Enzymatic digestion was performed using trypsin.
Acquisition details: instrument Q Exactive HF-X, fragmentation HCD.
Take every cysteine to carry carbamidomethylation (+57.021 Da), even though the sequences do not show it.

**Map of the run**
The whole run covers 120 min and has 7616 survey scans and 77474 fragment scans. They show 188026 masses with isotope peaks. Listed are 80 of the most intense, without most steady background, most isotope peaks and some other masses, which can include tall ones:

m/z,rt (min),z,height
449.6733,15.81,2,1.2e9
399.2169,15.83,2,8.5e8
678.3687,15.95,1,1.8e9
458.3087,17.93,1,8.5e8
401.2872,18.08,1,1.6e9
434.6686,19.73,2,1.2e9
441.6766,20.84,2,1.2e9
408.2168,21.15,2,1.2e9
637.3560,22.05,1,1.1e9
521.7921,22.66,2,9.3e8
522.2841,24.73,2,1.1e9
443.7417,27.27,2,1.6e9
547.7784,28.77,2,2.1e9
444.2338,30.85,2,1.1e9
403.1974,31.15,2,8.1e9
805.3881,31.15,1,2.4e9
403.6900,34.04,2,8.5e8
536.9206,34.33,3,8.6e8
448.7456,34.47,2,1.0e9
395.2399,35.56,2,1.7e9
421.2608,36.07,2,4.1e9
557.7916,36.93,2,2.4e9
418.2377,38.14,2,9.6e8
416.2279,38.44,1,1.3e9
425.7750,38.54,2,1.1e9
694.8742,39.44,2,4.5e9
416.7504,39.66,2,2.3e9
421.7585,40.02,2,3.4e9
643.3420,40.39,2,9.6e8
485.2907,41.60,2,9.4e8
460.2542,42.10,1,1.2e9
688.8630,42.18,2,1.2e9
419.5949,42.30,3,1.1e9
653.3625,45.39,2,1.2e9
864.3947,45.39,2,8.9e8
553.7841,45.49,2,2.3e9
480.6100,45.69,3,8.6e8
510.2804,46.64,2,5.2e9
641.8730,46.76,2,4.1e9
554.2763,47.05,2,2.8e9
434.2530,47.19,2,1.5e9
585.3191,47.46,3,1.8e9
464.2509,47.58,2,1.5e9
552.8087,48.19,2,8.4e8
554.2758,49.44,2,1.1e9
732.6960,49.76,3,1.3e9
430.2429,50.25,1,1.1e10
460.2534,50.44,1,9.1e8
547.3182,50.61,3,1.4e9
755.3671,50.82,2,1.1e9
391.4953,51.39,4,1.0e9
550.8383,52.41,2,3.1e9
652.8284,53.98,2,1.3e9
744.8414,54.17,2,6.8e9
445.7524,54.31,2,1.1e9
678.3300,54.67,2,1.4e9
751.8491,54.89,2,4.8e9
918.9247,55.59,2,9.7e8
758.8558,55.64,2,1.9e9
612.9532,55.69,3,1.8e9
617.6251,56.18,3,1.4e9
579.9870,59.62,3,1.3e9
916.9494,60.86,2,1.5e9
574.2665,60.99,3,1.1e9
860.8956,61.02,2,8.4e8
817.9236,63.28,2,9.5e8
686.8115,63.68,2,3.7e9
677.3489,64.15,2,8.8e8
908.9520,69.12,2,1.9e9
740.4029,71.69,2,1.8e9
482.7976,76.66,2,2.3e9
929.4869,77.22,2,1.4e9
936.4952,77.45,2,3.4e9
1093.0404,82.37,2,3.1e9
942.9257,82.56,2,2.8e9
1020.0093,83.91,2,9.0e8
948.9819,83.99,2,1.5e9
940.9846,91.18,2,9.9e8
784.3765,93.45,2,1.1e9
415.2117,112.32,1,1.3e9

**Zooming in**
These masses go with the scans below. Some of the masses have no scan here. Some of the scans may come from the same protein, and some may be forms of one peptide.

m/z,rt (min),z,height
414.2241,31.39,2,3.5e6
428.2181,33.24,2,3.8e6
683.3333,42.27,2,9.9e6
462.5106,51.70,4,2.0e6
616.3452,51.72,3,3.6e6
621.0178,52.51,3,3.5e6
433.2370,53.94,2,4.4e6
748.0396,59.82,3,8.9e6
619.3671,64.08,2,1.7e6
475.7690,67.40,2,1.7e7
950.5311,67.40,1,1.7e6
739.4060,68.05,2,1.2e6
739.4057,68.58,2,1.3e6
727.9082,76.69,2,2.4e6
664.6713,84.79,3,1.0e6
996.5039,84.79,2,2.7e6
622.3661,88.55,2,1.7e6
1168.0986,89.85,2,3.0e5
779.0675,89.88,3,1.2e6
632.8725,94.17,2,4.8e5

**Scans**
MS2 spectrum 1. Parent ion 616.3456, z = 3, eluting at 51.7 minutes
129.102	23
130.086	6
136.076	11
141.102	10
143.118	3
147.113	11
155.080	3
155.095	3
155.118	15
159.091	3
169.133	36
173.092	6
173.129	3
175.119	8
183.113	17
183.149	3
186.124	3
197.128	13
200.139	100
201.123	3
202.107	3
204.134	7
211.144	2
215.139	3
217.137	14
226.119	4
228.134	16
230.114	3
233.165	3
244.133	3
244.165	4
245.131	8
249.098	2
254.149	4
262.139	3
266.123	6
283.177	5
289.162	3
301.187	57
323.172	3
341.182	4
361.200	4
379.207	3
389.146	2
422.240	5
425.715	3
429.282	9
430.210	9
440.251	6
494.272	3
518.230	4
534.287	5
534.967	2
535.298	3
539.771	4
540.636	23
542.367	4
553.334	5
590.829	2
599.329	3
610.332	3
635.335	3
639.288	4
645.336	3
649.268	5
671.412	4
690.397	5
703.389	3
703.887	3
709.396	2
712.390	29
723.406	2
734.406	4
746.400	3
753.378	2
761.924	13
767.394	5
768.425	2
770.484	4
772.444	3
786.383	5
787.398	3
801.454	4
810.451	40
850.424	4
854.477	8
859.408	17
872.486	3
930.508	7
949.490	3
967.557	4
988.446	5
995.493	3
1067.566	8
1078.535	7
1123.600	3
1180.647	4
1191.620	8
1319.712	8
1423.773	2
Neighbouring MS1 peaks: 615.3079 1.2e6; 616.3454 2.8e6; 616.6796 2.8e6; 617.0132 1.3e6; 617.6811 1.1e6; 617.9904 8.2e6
Call: NIPVGSVIHCVELKPGK (secure, 99%)
Explained peaks: 147.113 y1; 204.134 y2; 301.187 y3; 429.282 y4; 542.367 y5; 671.412 y6; 770.484 y7; 930.508 y8; 1067.566 y9; 534.287 y9^2+; 1180.647 y10; 590.829 y10^2+; 1423.773 y13; 712.390 y13^2+; 761.924 y14^2+; 810.451 y15^2+; 540.636 y15^3+; 228.134 b2; 129.102 y1-H2O; 130.086 y1-NH3; 186.124 y2-H2O; 283.177 y3-H2O; 703.389 y13-H2O^2+; 200.139 a2; 155.080 internal PG; 169.133 internal PV-CO; 183.149 internal IP-CO; 197.128 internal PV; 211.144 internal IP; 254.149 internal PVG; 341.182 internal PVGS; 389.146 internal CVE; 440.251 internal PVGSV; 553.334 internal PVGSVI; 703.887 y13-H2O^2+ isotope

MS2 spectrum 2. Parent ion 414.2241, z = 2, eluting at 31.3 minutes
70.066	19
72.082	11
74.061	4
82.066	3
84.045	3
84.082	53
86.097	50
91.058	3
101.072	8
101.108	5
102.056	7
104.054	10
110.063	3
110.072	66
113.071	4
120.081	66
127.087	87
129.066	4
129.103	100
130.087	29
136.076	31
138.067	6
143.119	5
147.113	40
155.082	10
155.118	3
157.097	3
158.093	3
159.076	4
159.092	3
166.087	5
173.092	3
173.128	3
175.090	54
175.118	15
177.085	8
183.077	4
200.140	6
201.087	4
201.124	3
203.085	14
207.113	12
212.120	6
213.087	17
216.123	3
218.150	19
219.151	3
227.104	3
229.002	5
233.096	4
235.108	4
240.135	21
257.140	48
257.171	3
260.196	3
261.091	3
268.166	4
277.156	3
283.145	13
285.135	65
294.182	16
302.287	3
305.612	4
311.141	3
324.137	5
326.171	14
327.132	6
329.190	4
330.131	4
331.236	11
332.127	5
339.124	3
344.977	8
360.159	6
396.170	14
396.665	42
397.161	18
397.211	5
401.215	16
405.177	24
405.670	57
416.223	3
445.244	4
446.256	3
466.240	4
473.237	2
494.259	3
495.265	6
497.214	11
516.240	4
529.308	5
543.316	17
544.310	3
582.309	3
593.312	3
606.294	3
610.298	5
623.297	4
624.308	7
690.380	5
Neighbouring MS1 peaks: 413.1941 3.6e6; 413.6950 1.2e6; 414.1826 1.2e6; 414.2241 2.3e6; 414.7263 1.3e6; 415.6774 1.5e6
Call: HFDPALK (probable, 90%)
Explained peaks: 147.113 y1; 260.196 y2; 331.236 y3; 543.316 y5; 690.380 y6; 285.135 b2; 497.214 b4; 129.103 y1-H2O; 130.087 y1-NH3; 257.140 a2; 360.159 internal FDP; 397.211 internal DPAL; 70.066 immonium P; 84.082 immonium K-NH3; 86.097 immonium L/I; 101.108 immonium K; 110.072 immonium H; 120.081 immonium F

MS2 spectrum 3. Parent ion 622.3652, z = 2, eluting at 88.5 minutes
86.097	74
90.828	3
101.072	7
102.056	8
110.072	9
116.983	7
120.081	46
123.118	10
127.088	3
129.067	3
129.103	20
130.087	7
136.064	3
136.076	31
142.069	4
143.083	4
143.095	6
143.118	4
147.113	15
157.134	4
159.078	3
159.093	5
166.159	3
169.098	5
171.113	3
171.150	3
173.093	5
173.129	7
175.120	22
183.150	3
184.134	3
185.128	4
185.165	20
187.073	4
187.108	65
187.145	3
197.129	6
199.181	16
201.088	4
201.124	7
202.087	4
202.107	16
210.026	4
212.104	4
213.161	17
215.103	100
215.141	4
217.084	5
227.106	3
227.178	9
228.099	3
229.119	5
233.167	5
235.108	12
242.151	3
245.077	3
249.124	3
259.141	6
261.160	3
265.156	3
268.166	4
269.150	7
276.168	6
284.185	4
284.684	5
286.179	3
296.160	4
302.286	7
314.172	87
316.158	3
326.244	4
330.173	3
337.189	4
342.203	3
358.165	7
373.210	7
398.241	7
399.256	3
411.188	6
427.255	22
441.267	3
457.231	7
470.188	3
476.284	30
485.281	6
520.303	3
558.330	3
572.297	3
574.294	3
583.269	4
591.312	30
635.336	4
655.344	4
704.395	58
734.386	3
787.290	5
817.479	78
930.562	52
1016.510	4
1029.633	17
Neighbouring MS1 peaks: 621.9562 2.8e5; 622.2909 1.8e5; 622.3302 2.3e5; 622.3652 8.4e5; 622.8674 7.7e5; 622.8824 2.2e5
Call: DVVILLDSITR (secure, 99%)
Explained peaks: 175.120 y1; 276.168 y2; 476.284 y4; 591.312 y5; 296.160 y5^2+; 704.395 y6; 817.479 y7; 930.562 y8; 1029.633 y9; 215.103 b2; 314.172 b3; 427.255 b4; 259.141 y2-NH3; 187.108 a2; 286.179 a3; 173.129 internal SI-CO; 185.165 internal VI-CO; 187.145 internal IT-CO; 197.129 internal IT-H2O; 199.181 internal IL-CO; 201.124 internal SI; 213.161 internal VI; 215.141 internal IT; 227.178 internal IL; 229.119 internal LD; 326.244 internal VIL; 342.203 internal LLD; 86.097 immonium L/I

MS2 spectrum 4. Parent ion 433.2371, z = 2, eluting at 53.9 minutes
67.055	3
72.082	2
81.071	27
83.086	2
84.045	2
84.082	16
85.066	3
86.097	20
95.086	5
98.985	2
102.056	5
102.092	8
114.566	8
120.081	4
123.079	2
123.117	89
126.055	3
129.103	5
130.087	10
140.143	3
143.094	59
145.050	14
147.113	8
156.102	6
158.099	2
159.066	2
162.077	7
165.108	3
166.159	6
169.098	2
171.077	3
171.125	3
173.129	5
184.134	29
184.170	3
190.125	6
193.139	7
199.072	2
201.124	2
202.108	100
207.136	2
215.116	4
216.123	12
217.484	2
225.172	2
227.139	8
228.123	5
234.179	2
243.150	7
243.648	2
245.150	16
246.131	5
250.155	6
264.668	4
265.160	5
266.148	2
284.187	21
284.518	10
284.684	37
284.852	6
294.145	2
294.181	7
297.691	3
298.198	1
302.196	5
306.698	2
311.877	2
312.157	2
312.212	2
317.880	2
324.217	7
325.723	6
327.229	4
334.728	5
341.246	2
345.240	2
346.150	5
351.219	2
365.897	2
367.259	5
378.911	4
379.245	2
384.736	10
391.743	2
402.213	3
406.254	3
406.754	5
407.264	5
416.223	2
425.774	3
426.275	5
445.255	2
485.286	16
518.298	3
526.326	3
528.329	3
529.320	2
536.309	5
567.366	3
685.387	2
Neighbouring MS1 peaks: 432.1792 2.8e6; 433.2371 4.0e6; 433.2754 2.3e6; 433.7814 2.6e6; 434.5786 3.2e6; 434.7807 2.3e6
Call: ESIELFK (uncertain, 50%); anything else (uncertain, 50%)
Explained peaks: 147.113 y1; 294.181 y2; 407.264 y3; 536.309 y4; 129.103 y1-H2O; 130.087 y1-NH3; 518.298 y4-H2O; 199.072 b2-H2O; 312.157 b3-H2O; 102.056 a1; 84.045 immonium E-H2O; 84.082 immonium K-NH3; 86.097 immonium L/I; 120.081 immonium F

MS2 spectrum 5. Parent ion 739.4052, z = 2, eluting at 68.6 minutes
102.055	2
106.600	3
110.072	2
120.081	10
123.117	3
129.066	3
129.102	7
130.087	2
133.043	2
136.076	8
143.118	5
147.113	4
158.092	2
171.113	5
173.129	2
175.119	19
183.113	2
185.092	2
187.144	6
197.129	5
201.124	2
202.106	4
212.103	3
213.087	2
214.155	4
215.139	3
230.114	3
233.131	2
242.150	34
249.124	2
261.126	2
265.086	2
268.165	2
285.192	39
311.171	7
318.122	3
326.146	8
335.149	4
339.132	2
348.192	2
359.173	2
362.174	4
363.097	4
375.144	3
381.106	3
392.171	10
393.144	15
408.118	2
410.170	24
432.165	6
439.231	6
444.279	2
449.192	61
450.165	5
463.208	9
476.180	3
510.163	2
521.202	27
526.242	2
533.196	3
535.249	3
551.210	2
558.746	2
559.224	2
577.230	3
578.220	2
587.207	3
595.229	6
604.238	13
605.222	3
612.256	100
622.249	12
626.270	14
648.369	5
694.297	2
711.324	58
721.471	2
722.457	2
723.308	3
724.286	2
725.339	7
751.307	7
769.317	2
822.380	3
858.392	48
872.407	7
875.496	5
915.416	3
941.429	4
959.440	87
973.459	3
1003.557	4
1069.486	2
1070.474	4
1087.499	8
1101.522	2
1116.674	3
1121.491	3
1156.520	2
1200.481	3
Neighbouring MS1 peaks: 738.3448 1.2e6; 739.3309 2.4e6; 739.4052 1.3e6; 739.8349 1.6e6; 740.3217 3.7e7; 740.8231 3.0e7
Call: TLM(+15.99)LQNIATSITR (probable, 90%)
Explained peaks: 175.119 y1; 648.369 y6; 875.496 y8; 1003.557 y9; 215.139 b2; 362.174 b3; 158.092 y1-NH3; 197.129 b2-H2O; 187.144 a2

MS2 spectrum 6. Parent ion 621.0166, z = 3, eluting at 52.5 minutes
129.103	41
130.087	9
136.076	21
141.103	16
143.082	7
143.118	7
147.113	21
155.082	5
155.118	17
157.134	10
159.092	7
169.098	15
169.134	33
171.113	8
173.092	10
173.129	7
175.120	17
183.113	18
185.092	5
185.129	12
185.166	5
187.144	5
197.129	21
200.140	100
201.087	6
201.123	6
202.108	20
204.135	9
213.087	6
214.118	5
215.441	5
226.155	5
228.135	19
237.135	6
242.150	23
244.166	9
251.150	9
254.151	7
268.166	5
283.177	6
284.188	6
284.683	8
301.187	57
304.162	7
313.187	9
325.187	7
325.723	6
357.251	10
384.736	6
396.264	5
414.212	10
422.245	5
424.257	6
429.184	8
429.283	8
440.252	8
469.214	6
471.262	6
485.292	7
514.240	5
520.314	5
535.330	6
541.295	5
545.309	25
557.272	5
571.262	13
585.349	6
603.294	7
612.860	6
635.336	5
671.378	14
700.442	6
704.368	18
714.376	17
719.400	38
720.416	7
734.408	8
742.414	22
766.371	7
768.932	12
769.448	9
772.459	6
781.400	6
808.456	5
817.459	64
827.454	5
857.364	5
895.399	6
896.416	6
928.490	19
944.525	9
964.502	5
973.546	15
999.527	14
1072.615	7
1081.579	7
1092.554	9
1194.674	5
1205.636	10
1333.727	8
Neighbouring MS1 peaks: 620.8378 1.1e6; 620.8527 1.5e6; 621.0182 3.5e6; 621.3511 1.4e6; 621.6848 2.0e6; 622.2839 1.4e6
Compared with scan 1, the neutral mass is about 14.01 Da heavier. Recurring here: scan 1's b2, y1, y2, y3 and y4. Shifted by that mass, divided by the ion's charge: that scan's y8 to 944.525, y9 to 1081.579, y9^2+ to 541.295, y10 to 1194.674, y13^2+ to 719.400.
Call: NIPVGSVIHCVE(+14.02)LKPGK (favoured, 80%); NIPVGSVIHCVELK(+14.02)PGK (outside chance, 10%); anything else (outside chance, 10%)
Explained peaks, taking the likeliest candidate: 147.113 y1; 204.135 y2; 301.187 y3; 429.283 y4; 944.525 y8; 1081.579 y9; 541.295 y9^2+; 1194.674 y10; 719.400 y13^2+; 768.932 y14^2+; 817.459 y15^2+; 545.309 y15^3+; 228.135 b2; 325.187 b3; 424.257 b4; 129.103 y1-H2O; 130.087 y1-NH3; 283.177 y3-H2O; 808.456 y15-H2O^2+; 200.140 a2; 396.264 a4; 254.151 internal PVG; 440.252 internal PVGSV

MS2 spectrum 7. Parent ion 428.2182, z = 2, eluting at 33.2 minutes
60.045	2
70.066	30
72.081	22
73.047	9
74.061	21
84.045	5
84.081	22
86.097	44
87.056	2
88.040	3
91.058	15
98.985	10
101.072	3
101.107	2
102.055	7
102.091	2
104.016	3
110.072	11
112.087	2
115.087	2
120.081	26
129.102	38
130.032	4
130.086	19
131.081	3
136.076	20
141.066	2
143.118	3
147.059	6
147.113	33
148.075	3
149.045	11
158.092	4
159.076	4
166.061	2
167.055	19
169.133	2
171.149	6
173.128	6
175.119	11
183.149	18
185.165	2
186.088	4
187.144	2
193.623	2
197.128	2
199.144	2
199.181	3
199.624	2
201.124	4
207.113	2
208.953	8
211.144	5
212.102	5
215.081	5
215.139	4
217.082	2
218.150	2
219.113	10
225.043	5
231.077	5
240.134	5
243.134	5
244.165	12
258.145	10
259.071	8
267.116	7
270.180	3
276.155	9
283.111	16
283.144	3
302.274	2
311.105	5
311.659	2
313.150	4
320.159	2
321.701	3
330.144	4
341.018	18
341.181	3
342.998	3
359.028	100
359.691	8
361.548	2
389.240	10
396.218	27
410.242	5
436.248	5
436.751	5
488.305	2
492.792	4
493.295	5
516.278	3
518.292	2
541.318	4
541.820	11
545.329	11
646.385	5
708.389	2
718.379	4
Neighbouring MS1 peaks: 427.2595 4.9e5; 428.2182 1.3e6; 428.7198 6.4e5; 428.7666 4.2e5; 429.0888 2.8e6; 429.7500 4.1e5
Call: M(+15.99)YGVLEK (secure, 99%)
Explained peaks: 147.113 y1; 276.155 y2; 389.240 y3; 488.305 y4; 545.329 y5; 708.389 y6; 311.105 b2; 129.102 y1-H2O; 130.086 y1-NH3; 258.145 y2-H2O; 516.278 b5-CH4SO; 283.111 a2; 396.218 p-CH4SO^2+; 270.180 internal GVL; 320.159 internal YGV; 72.081 immonium V; 84.045 immonium E-H2O; 84.081 immonium K-NH3; 86.097 immonium L/I; 101.107 immonium K; 102.055 immonium E; 136.076 immonium Y

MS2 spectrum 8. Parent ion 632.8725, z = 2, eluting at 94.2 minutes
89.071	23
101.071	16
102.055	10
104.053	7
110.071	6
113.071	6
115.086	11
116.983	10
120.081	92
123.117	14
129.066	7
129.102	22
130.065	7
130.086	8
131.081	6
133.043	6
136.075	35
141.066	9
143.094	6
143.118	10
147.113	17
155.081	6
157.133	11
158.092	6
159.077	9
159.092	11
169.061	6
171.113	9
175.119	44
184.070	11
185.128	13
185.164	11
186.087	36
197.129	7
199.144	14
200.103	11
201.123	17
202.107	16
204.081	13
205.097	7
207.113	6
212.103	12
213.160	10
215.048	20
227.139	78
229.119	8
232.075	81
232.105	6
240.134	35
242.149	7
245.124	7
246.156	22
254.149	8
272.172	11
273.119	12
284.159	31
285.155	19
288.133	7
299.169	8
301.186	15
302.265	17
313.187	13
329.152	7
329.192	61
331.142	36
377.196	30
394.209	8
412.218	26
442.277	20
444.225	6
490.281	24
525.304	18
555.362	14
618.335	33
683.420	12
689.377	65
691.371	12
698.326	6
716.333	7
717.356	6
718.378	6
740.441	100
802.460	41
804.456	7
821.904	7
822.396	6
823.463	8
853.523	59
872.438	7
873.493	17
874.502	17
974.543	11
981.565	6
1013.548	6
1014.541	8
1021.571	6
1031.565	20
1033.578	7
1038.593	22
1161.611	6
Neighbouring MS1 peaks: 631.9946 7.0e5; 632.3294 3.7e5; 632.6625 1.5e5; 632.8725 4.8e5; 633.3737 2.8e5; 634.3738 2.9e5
Call: (+27.99)-VVGQLGQILGPR (favoured, 75%); anything else (outside chance, 25%)
Explained peaks: 175.119 y1; 272.172 y2; 329.192 y3; 442.277 y4; 555.362 y5; 683.420 y6; 740.441 y7; 853.523 y8; 1038.593 y10; 227.139 b2; 284.159 b3; 412.218 b4; 525.304 b5; 823.463 b8; 158.092 y1-NH3; 1021.571 y10-NH3; 394.209 b4-H2O; 199.144 a2; 285.155 internal VGQ; 299.169 internal GQL; 101.071 immonium Q

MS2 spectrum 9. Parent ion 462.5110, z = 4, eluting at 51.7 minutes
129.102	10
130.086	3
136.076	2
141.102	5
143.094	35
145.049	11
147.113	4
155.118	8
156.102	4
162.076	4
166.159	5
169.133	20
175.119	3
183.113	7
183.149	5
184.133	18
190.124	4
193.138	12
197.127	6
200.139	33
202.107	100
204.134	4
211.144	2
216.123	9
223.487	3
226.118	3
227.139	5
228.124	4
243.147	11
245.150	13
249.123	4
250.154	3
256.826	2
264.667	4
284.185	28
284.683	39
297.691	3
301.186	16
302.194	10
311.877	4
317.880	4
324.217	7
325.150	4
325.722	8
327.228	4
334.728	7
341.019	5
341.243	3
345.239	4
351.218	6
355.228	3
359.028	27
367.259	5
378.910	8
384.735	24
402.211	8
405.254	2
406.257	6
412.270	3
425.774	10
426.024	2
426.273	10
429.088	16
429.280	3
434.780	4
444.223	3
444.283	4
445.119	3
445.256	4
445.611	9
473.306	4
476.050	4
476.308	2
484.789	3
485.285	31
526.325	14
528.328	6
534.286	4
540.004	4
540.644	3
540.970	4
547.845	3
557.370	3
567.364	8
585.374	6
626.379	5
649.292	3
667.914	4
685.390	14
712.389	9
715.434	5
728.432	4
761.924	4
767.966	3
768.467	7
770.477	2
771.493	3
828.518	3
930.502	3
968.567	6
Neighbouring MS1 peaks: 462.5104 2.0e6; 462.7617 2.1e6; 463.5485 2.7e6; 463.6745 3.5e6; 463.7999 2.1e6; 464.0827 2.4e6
The same neutral mass as scan 1, in a different charge state and at about the same time. Recurring here: that scan's y2, y3, y4, y7, y8, y9^2+, y13^2+ and y14^2+.
Call: NIPVGSVIHCVELKPGK (probable, 90%)
Explained peaks: 147.113 y1; 204.134 y2; 301.186 y3; 429.280 y4; 770.477 y7; 930.502 y8; 534.286 y9^2+; 712.389 y13^2+; 761.924 y14^2+; 129.102 y1-H2O; 130.086 y1-NH3; 200.139 a2

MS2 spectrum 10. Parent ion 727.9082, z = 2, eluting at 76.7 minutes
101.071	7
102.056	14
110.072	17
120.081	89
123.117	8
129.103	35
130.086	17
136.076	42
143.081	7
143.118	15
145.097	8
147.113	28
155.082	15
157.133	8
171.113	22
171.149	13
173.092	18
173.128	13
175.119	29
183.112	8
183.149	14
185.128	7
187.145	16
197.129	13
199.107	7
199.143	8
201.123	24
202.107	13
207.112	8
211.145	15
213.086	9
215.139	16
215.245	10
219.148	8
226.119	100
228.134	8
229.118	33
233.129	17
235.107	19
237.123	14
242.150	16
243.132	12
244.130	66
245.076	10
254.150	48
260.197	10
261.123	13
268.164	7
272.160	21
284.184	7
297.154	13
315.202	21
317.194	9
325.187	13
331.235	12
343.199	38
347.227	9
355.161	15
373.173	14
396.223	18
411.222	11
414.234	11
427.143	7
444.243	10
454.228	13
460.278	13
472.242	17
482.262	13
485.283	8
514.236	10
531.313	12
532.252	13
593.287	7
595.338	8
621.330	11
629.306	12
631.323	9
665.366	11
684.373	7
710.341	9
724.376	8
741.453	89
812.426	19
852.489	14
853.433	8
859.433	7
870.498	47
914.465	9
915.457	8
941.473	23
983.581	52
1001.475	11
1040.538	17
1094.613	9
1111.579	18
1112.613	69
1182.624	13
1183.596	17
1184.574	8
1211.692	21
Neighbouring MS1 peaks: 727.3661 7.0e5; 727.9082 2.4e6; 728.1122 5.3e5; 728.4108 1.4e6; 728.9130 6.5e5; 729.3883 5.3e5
Call: GSVVEIEPLAEAIK (secure, 99%)
Explained peaks: 147.113 y1; 260.197 y2; 331.235 y3; 460.278 y4; 531.313 y5; 741.453 y7; 870.498 y8; 983.581 y9; 1112.613 y10; 1211.692 y11; 244.130 b3; 343.199 b4; 472.242 b5; 129.103 y1-H2O; 130.086 y1-NH3; 852.489 y8-H2O; 1094.613 y10-H2O; 226.119 b3-H2O; 325.187 b4-H2O; 454.228 b5-H2O; 315.202 a4; 444.243 a5; 411.222 internal EPLA; 482.262 internal PLAEA; 102.056 immonium E

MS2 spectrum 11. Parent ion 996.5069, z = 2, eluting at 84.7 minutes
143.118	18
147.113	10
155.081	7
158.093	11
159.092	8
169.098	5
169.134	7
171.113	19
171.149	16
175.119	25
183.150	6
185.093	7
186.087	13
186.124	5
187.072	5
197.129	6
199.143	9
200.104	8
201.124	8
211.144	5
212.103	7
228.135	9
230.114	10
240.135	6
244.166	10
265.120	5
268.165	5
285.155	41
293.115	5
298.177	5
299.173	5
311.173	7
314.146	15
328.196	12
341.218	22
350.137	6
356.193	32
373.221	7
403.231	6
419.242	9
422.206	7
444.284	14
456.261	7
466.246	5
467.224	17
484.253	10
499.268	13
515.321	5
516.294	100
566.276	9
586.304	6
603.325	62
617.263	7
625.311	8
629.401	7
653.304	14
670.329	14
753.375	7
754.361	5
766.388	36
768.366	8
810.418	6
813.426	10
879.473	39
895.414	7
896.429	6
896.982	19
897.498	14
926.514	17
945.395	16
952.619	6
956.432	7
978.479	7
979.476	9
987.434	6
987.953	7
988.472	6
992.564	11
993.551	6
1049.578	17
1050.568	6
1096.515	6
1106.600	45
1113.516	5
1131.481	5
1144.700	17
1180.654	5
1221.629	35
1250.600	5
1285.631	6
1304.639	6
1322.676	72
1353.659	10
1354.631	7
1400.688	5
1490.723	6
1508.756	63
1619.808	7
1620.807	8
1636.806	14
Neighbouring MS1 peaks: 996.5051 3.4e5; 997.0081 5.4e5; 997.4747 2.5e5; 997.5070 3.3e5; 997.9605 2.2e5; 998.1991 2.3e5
Call: GLNAQWTN(+0.98)GGLIYSPPFR (secure, 99%)
Explained peaks: 175.119 y1; 419.242 y3; 516.294 y4; 603.325 y5; 766.388 y6; 879.473 y7; 992.564 y8; 1049.578 y9; 1106.600 y10; 1221.629 y11; 1322.676 y12; 1508.756 y13; 1636.806 y14; 171.113 b2; 285.155 b3; 356.193 b4; 484.253 b5; 670.329 b6; 158.093 y1-NH3; 499.268 y4-NH3; 586.304 y5-NH3; 466.246 b5-H2O; 467.224 b5-NH3; 653.304 b6-NH3; 753.375 b7-H2O; 1096.515 b11-NH3; 143.118 a2; 328.196 a4; 185.093 internal SP; 186.087 internal NA; 200.104 internal AQ; 228.135 internal LN; 299.173 internal LNA; 314.146 internal NAQ; 341.218 internal GGLI; 159.092 immonium W

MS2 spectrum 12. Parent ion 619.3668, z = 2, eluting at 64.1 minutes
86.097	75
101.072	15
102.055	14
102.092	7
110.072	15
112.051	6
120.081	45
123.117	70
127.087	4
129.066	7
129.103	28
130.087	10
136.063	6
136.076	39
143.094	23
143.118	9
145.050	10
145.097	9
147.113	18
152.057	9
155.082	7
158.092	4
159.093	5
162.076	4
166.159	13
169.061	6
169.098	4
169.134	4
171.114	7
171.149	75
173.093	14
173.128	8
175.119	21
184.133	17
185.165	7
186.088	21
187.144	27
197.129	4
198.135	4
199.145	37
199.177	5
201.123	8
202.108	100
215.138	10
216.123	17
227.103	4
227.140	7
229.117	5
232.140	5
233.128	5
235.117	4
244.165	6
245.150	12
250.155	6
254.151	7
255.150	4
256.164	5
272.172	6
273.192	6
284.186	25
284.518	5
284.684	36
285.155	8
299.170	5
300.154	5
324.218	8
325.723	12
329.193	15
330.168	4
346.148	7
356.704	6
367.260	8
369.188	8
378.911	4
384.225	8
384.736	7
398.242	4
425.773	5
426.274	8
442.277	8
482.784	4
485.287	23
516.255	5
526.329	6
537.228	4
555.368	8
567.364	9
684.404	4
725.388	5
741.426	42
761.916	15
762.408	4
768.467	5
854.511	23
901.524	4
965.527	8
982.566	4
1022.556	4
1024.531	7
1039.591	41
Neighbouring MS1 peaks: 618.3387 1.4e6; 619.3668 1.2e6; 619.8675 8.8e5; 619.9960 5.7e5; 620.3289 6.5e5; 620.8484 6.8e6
Call: VVGQLGQ(+0.98)ILGPR (secure, 99%)
Explained peaks: 175.119 y1; 272.172 y2; 329.193 y3; 442.277 y4; 555.368 y5; 684.404 y6; 741.426 y7; 854.511 y8; 982.566 y9; 1039.591 y10; 199.145 b2; 256.164 b3; 384.225 b4; 158.092 y1-NH3; 1022.556 y10-NH3; 171.149 a2; 285.155 internal VGQ; 299.170 internal GQL; 300.154 internal LGQ(+0.98); 398.242 internal VGQL; 86.097 immonium L/I; 101.072 immonium Q

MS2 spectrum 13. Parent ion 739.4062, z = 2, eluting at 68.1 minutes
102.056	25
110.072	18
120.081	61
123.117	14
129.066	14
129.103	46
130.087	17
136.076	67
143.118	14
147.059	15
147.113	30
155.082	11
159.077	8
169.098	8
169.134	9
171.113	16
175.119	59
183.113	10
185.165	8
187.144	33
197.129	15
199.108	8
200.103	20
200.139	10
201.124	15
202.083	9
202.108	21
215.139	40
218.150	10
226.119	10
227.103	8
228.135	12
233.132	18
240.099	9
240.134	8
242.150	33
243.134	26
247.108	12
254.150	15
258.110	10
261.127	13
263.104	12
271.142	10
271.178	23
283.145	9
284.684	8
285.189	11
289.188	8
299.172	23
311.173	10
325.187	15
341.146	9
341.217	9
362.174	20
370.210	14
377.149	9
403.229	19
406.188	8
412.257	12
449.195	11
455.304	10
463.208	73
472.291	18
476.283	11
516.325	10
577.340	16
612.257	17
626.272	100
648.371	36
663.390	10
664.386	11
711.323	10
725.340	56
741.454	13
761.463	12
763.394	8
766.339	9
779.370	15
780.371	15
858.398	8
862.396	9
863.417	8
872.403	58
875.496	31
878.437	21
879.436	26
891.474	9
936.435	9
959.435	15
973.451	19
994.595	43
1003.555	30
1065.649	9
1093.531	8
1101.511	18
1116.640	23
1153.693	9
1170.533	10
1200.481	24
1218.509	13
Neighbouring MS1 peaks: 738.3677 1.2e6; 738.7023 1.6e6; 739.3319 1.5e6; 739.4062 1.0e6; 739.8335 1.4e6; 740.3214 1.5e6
The same precursor as scan 5. Shared peaks include that scan's b2, b3, y1, y6, y8 and y9.
Call: TLM(+15.99)LQNIATSITR (secure, 99%)
Explained peaks: 175.119 y1; 476.283 y4; 648.371 y6; 875.496 y8; 1003.555 y9; 1116.640 y10; 215.139 b2; 362.174 b3; 197.129 b2-H2O; 187.144 a2

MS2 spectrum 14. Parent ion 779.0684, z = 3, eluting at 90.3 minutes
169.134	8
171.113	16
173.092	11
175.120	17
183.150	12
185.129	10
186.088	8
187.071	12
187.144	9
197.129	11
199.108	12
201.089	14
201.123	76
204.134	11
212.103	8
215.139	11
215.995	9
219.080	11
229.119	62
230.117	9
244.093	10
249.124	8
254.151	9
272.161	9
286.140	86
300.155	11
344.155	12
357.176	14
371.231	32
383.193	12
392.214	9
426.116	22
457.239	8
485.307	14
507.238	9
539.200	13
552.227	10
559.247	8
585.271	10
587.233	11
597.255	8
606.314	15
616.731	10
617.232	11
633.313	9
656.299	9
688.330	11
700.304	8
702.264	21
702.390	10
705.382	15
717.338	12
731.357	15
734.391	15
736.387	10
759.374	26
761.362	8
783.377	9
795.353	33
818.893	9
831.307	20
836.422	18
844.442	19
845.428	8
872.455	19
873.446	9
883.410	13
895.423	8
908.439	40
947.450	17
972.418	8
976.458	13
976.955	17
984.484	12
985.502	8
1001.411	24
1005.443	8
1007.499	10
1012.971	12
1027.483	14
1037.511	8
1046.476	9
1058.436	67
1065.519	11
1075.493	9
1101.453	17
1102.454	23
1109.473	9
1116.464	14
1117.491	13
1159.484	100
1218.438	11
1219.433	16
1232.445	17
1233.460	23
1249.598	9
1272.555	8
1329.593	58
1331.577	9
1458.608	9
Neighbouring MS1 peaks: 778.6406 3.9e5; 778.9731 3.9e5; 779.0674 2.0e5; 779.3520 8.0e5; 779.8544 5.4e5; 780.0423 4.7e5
Call: AM(+15.99)LQDIAILTGGQVISEDLGM(+15.99)K (probable, 90%)
Explained peaks: 795.353 y7; 908.439 y8; 1007.499 y9; 1249.598 y12; 219.080 b2; 688.330 b6; 759.374 b7; 872.455 b8; 731.357 y7-CH4SO; 844.442 y8-CH4SO
Further peaks fit a co-eluting peptide: EALMTTVHAM(+15.99)TATQMVVDGTSK, 3+, precursor 780.04. Ions: 392.214 y4; 507.238 y5; 836.422 y8; 1065.519 y10

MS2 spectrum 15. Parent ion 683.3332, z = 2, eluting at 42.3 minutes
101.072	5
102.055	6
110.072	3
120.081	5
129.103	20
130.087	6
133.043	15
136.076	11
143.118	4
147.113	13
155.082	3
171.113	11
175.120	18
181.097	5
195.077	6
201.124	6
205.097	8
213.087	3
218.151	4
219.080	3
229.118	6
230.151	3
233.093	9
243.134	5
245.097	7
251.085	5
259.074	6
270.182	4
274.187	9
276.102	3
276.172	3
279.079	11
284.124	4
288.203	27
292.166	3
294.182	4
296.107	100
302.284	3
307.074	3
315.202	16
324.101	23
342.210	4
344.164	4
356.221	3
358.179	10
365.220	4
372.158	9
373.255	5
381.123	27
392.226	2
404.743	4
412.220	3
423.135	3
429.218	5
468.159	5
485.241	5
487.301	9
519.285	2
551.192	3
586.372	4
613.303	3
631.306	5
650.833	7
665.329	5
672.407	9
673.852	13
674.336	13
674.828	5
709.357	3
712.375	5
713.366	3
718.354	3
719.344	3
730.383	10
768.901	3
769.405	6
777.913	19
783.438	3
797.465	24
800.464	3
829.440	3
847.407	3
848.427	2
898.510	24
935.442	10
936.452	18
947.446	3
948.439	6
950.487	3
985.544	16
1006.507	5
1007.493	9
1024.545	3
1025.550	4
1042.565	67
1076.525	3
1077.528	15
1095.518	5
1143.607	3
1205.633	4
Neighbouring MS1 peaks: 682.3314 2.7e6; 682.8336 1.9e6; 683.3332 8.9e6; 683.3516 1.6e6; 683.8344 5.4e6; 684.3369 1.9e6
Call: CYGSTNPVNVVR (secure, 99%)
Explained peaks: 175.120 y1; 274.187 y2; 373.255 y3; 487.301 y4; 586.372 y5; 342.210 y6^2+; 797.465 y7; 898.510 y8; 985.544 y9; 1042.565 y10; 1205.633 y11; 324.101 b2; 381.123 b3; 468.159 b4; 1024.545 y10-H2O; 1025.550 y10-NH3; 551.192 b5-H2O; 133.043 a1; 296.107 a2; 674.336 p-H2O^2+; 674.828 p-NH3^2+; 412.220 internal TNPV; 136.076 immonium Y
Further peaks fit a co-eluting peptide: QM(+15.99)ILEVVETDPGEKGNTAQGATKPAK, 4+, precursor 682.85. Ions: 147.113 y1; 218.151 y2; 276.102 b2; 315.202 y3; 672.407 y7; 730.383 b6; 800.464 y8; 1143.607 y12

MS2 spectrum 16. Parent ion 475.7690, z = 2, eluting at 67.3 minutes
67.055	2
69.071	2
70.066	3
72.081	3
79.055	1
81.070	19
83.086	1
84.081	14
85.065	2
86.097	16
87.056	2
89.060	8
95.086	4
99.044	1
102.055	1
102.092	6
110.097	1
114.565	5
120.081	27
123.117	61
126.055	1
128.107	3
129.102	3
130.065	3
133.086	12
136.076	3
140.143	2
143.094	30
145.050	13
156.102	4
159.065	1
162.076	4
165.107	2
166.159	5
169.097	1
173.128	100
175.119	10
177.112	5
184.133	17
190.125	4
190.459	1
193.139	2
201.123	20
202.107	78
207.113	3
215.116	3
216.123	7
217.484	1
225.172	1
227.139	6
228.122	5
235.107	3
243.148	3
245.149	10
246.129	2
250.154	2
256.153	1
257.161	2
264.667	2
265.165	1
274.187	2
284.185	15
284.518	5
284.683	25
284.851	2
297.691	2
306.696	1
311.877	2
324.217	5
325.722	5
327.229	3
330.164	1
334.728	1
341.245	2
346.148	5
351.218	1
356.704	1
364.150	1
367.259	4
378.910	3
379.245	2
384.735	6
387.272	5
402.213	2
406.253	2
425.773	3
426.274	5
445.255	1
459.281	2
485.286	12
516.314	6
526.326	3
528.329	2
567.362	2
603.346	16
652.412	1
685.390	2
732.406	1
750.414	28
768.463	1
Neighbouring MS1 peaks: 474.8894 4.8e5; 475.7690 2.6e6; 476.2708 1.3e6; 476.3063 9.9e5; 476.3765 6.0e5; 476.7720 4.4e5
Call: SIFSELVR (secure, 99%)
Explained peaks: 175.119 y1; 274.187 y2; 387.272 y3; 516.314 y4; 603.346 y5; 750.414 y6; 201.123 b2; 257.161 y2-NH3; 732.406 y6-H2O; 173.128 a2; 330.164 internal SEL; 364.150 internal FSE; 72.081 immonium V; 86.097 immonium L/I; 102.055 immonium E; 120.081 immonium F

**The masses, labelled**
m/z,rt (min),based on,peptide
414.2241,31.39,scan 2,HFDPALK
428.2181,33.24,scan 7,M(+15.99)YGVLEK
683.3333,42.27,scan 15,CYGSTNPVNVVR
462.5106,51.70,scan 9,NIPVGSVIHCVELKPGK
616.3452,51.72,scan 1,NIPVGSVIHCVELKPGK
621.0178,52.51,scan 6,NIPVGSVIHCVE(+14.02)LKPGK (site uncertain)
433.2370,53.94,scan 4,ESIELFK (only a guess)
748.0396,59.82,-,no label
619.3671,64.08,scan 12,VVGQLGQ(+0.98)ILGPR
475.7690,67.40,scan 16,SIFSELVR
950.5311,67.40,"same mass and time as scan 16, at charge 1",SIFSELVR
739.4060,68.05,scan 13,TLM(+15.99)LQNIATSITR
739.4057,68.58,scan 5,TLM(+15.99)LQNIATSITR
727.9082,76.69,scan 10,GSVVEIEPLAEAIK
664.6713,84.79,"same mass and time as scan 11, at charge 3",GLNAQWTN(+0.98)GGLIYSPPFR
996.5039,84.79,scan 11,GLNAQWTN(+0.98)GGLIYSPPFR
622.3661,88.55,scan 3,DVVILLDSITR
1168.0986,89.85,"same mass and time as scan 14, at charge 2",AM(+15.99)LQDIAILTGGQVISEDLGM(+15.99)K
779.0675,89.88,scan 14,AM(+15.99)LQDIAILTGGQVISEDLGM(+15.99)K
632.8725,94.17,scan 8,(+27.99)-VVGQLGQILGPR (uncertain)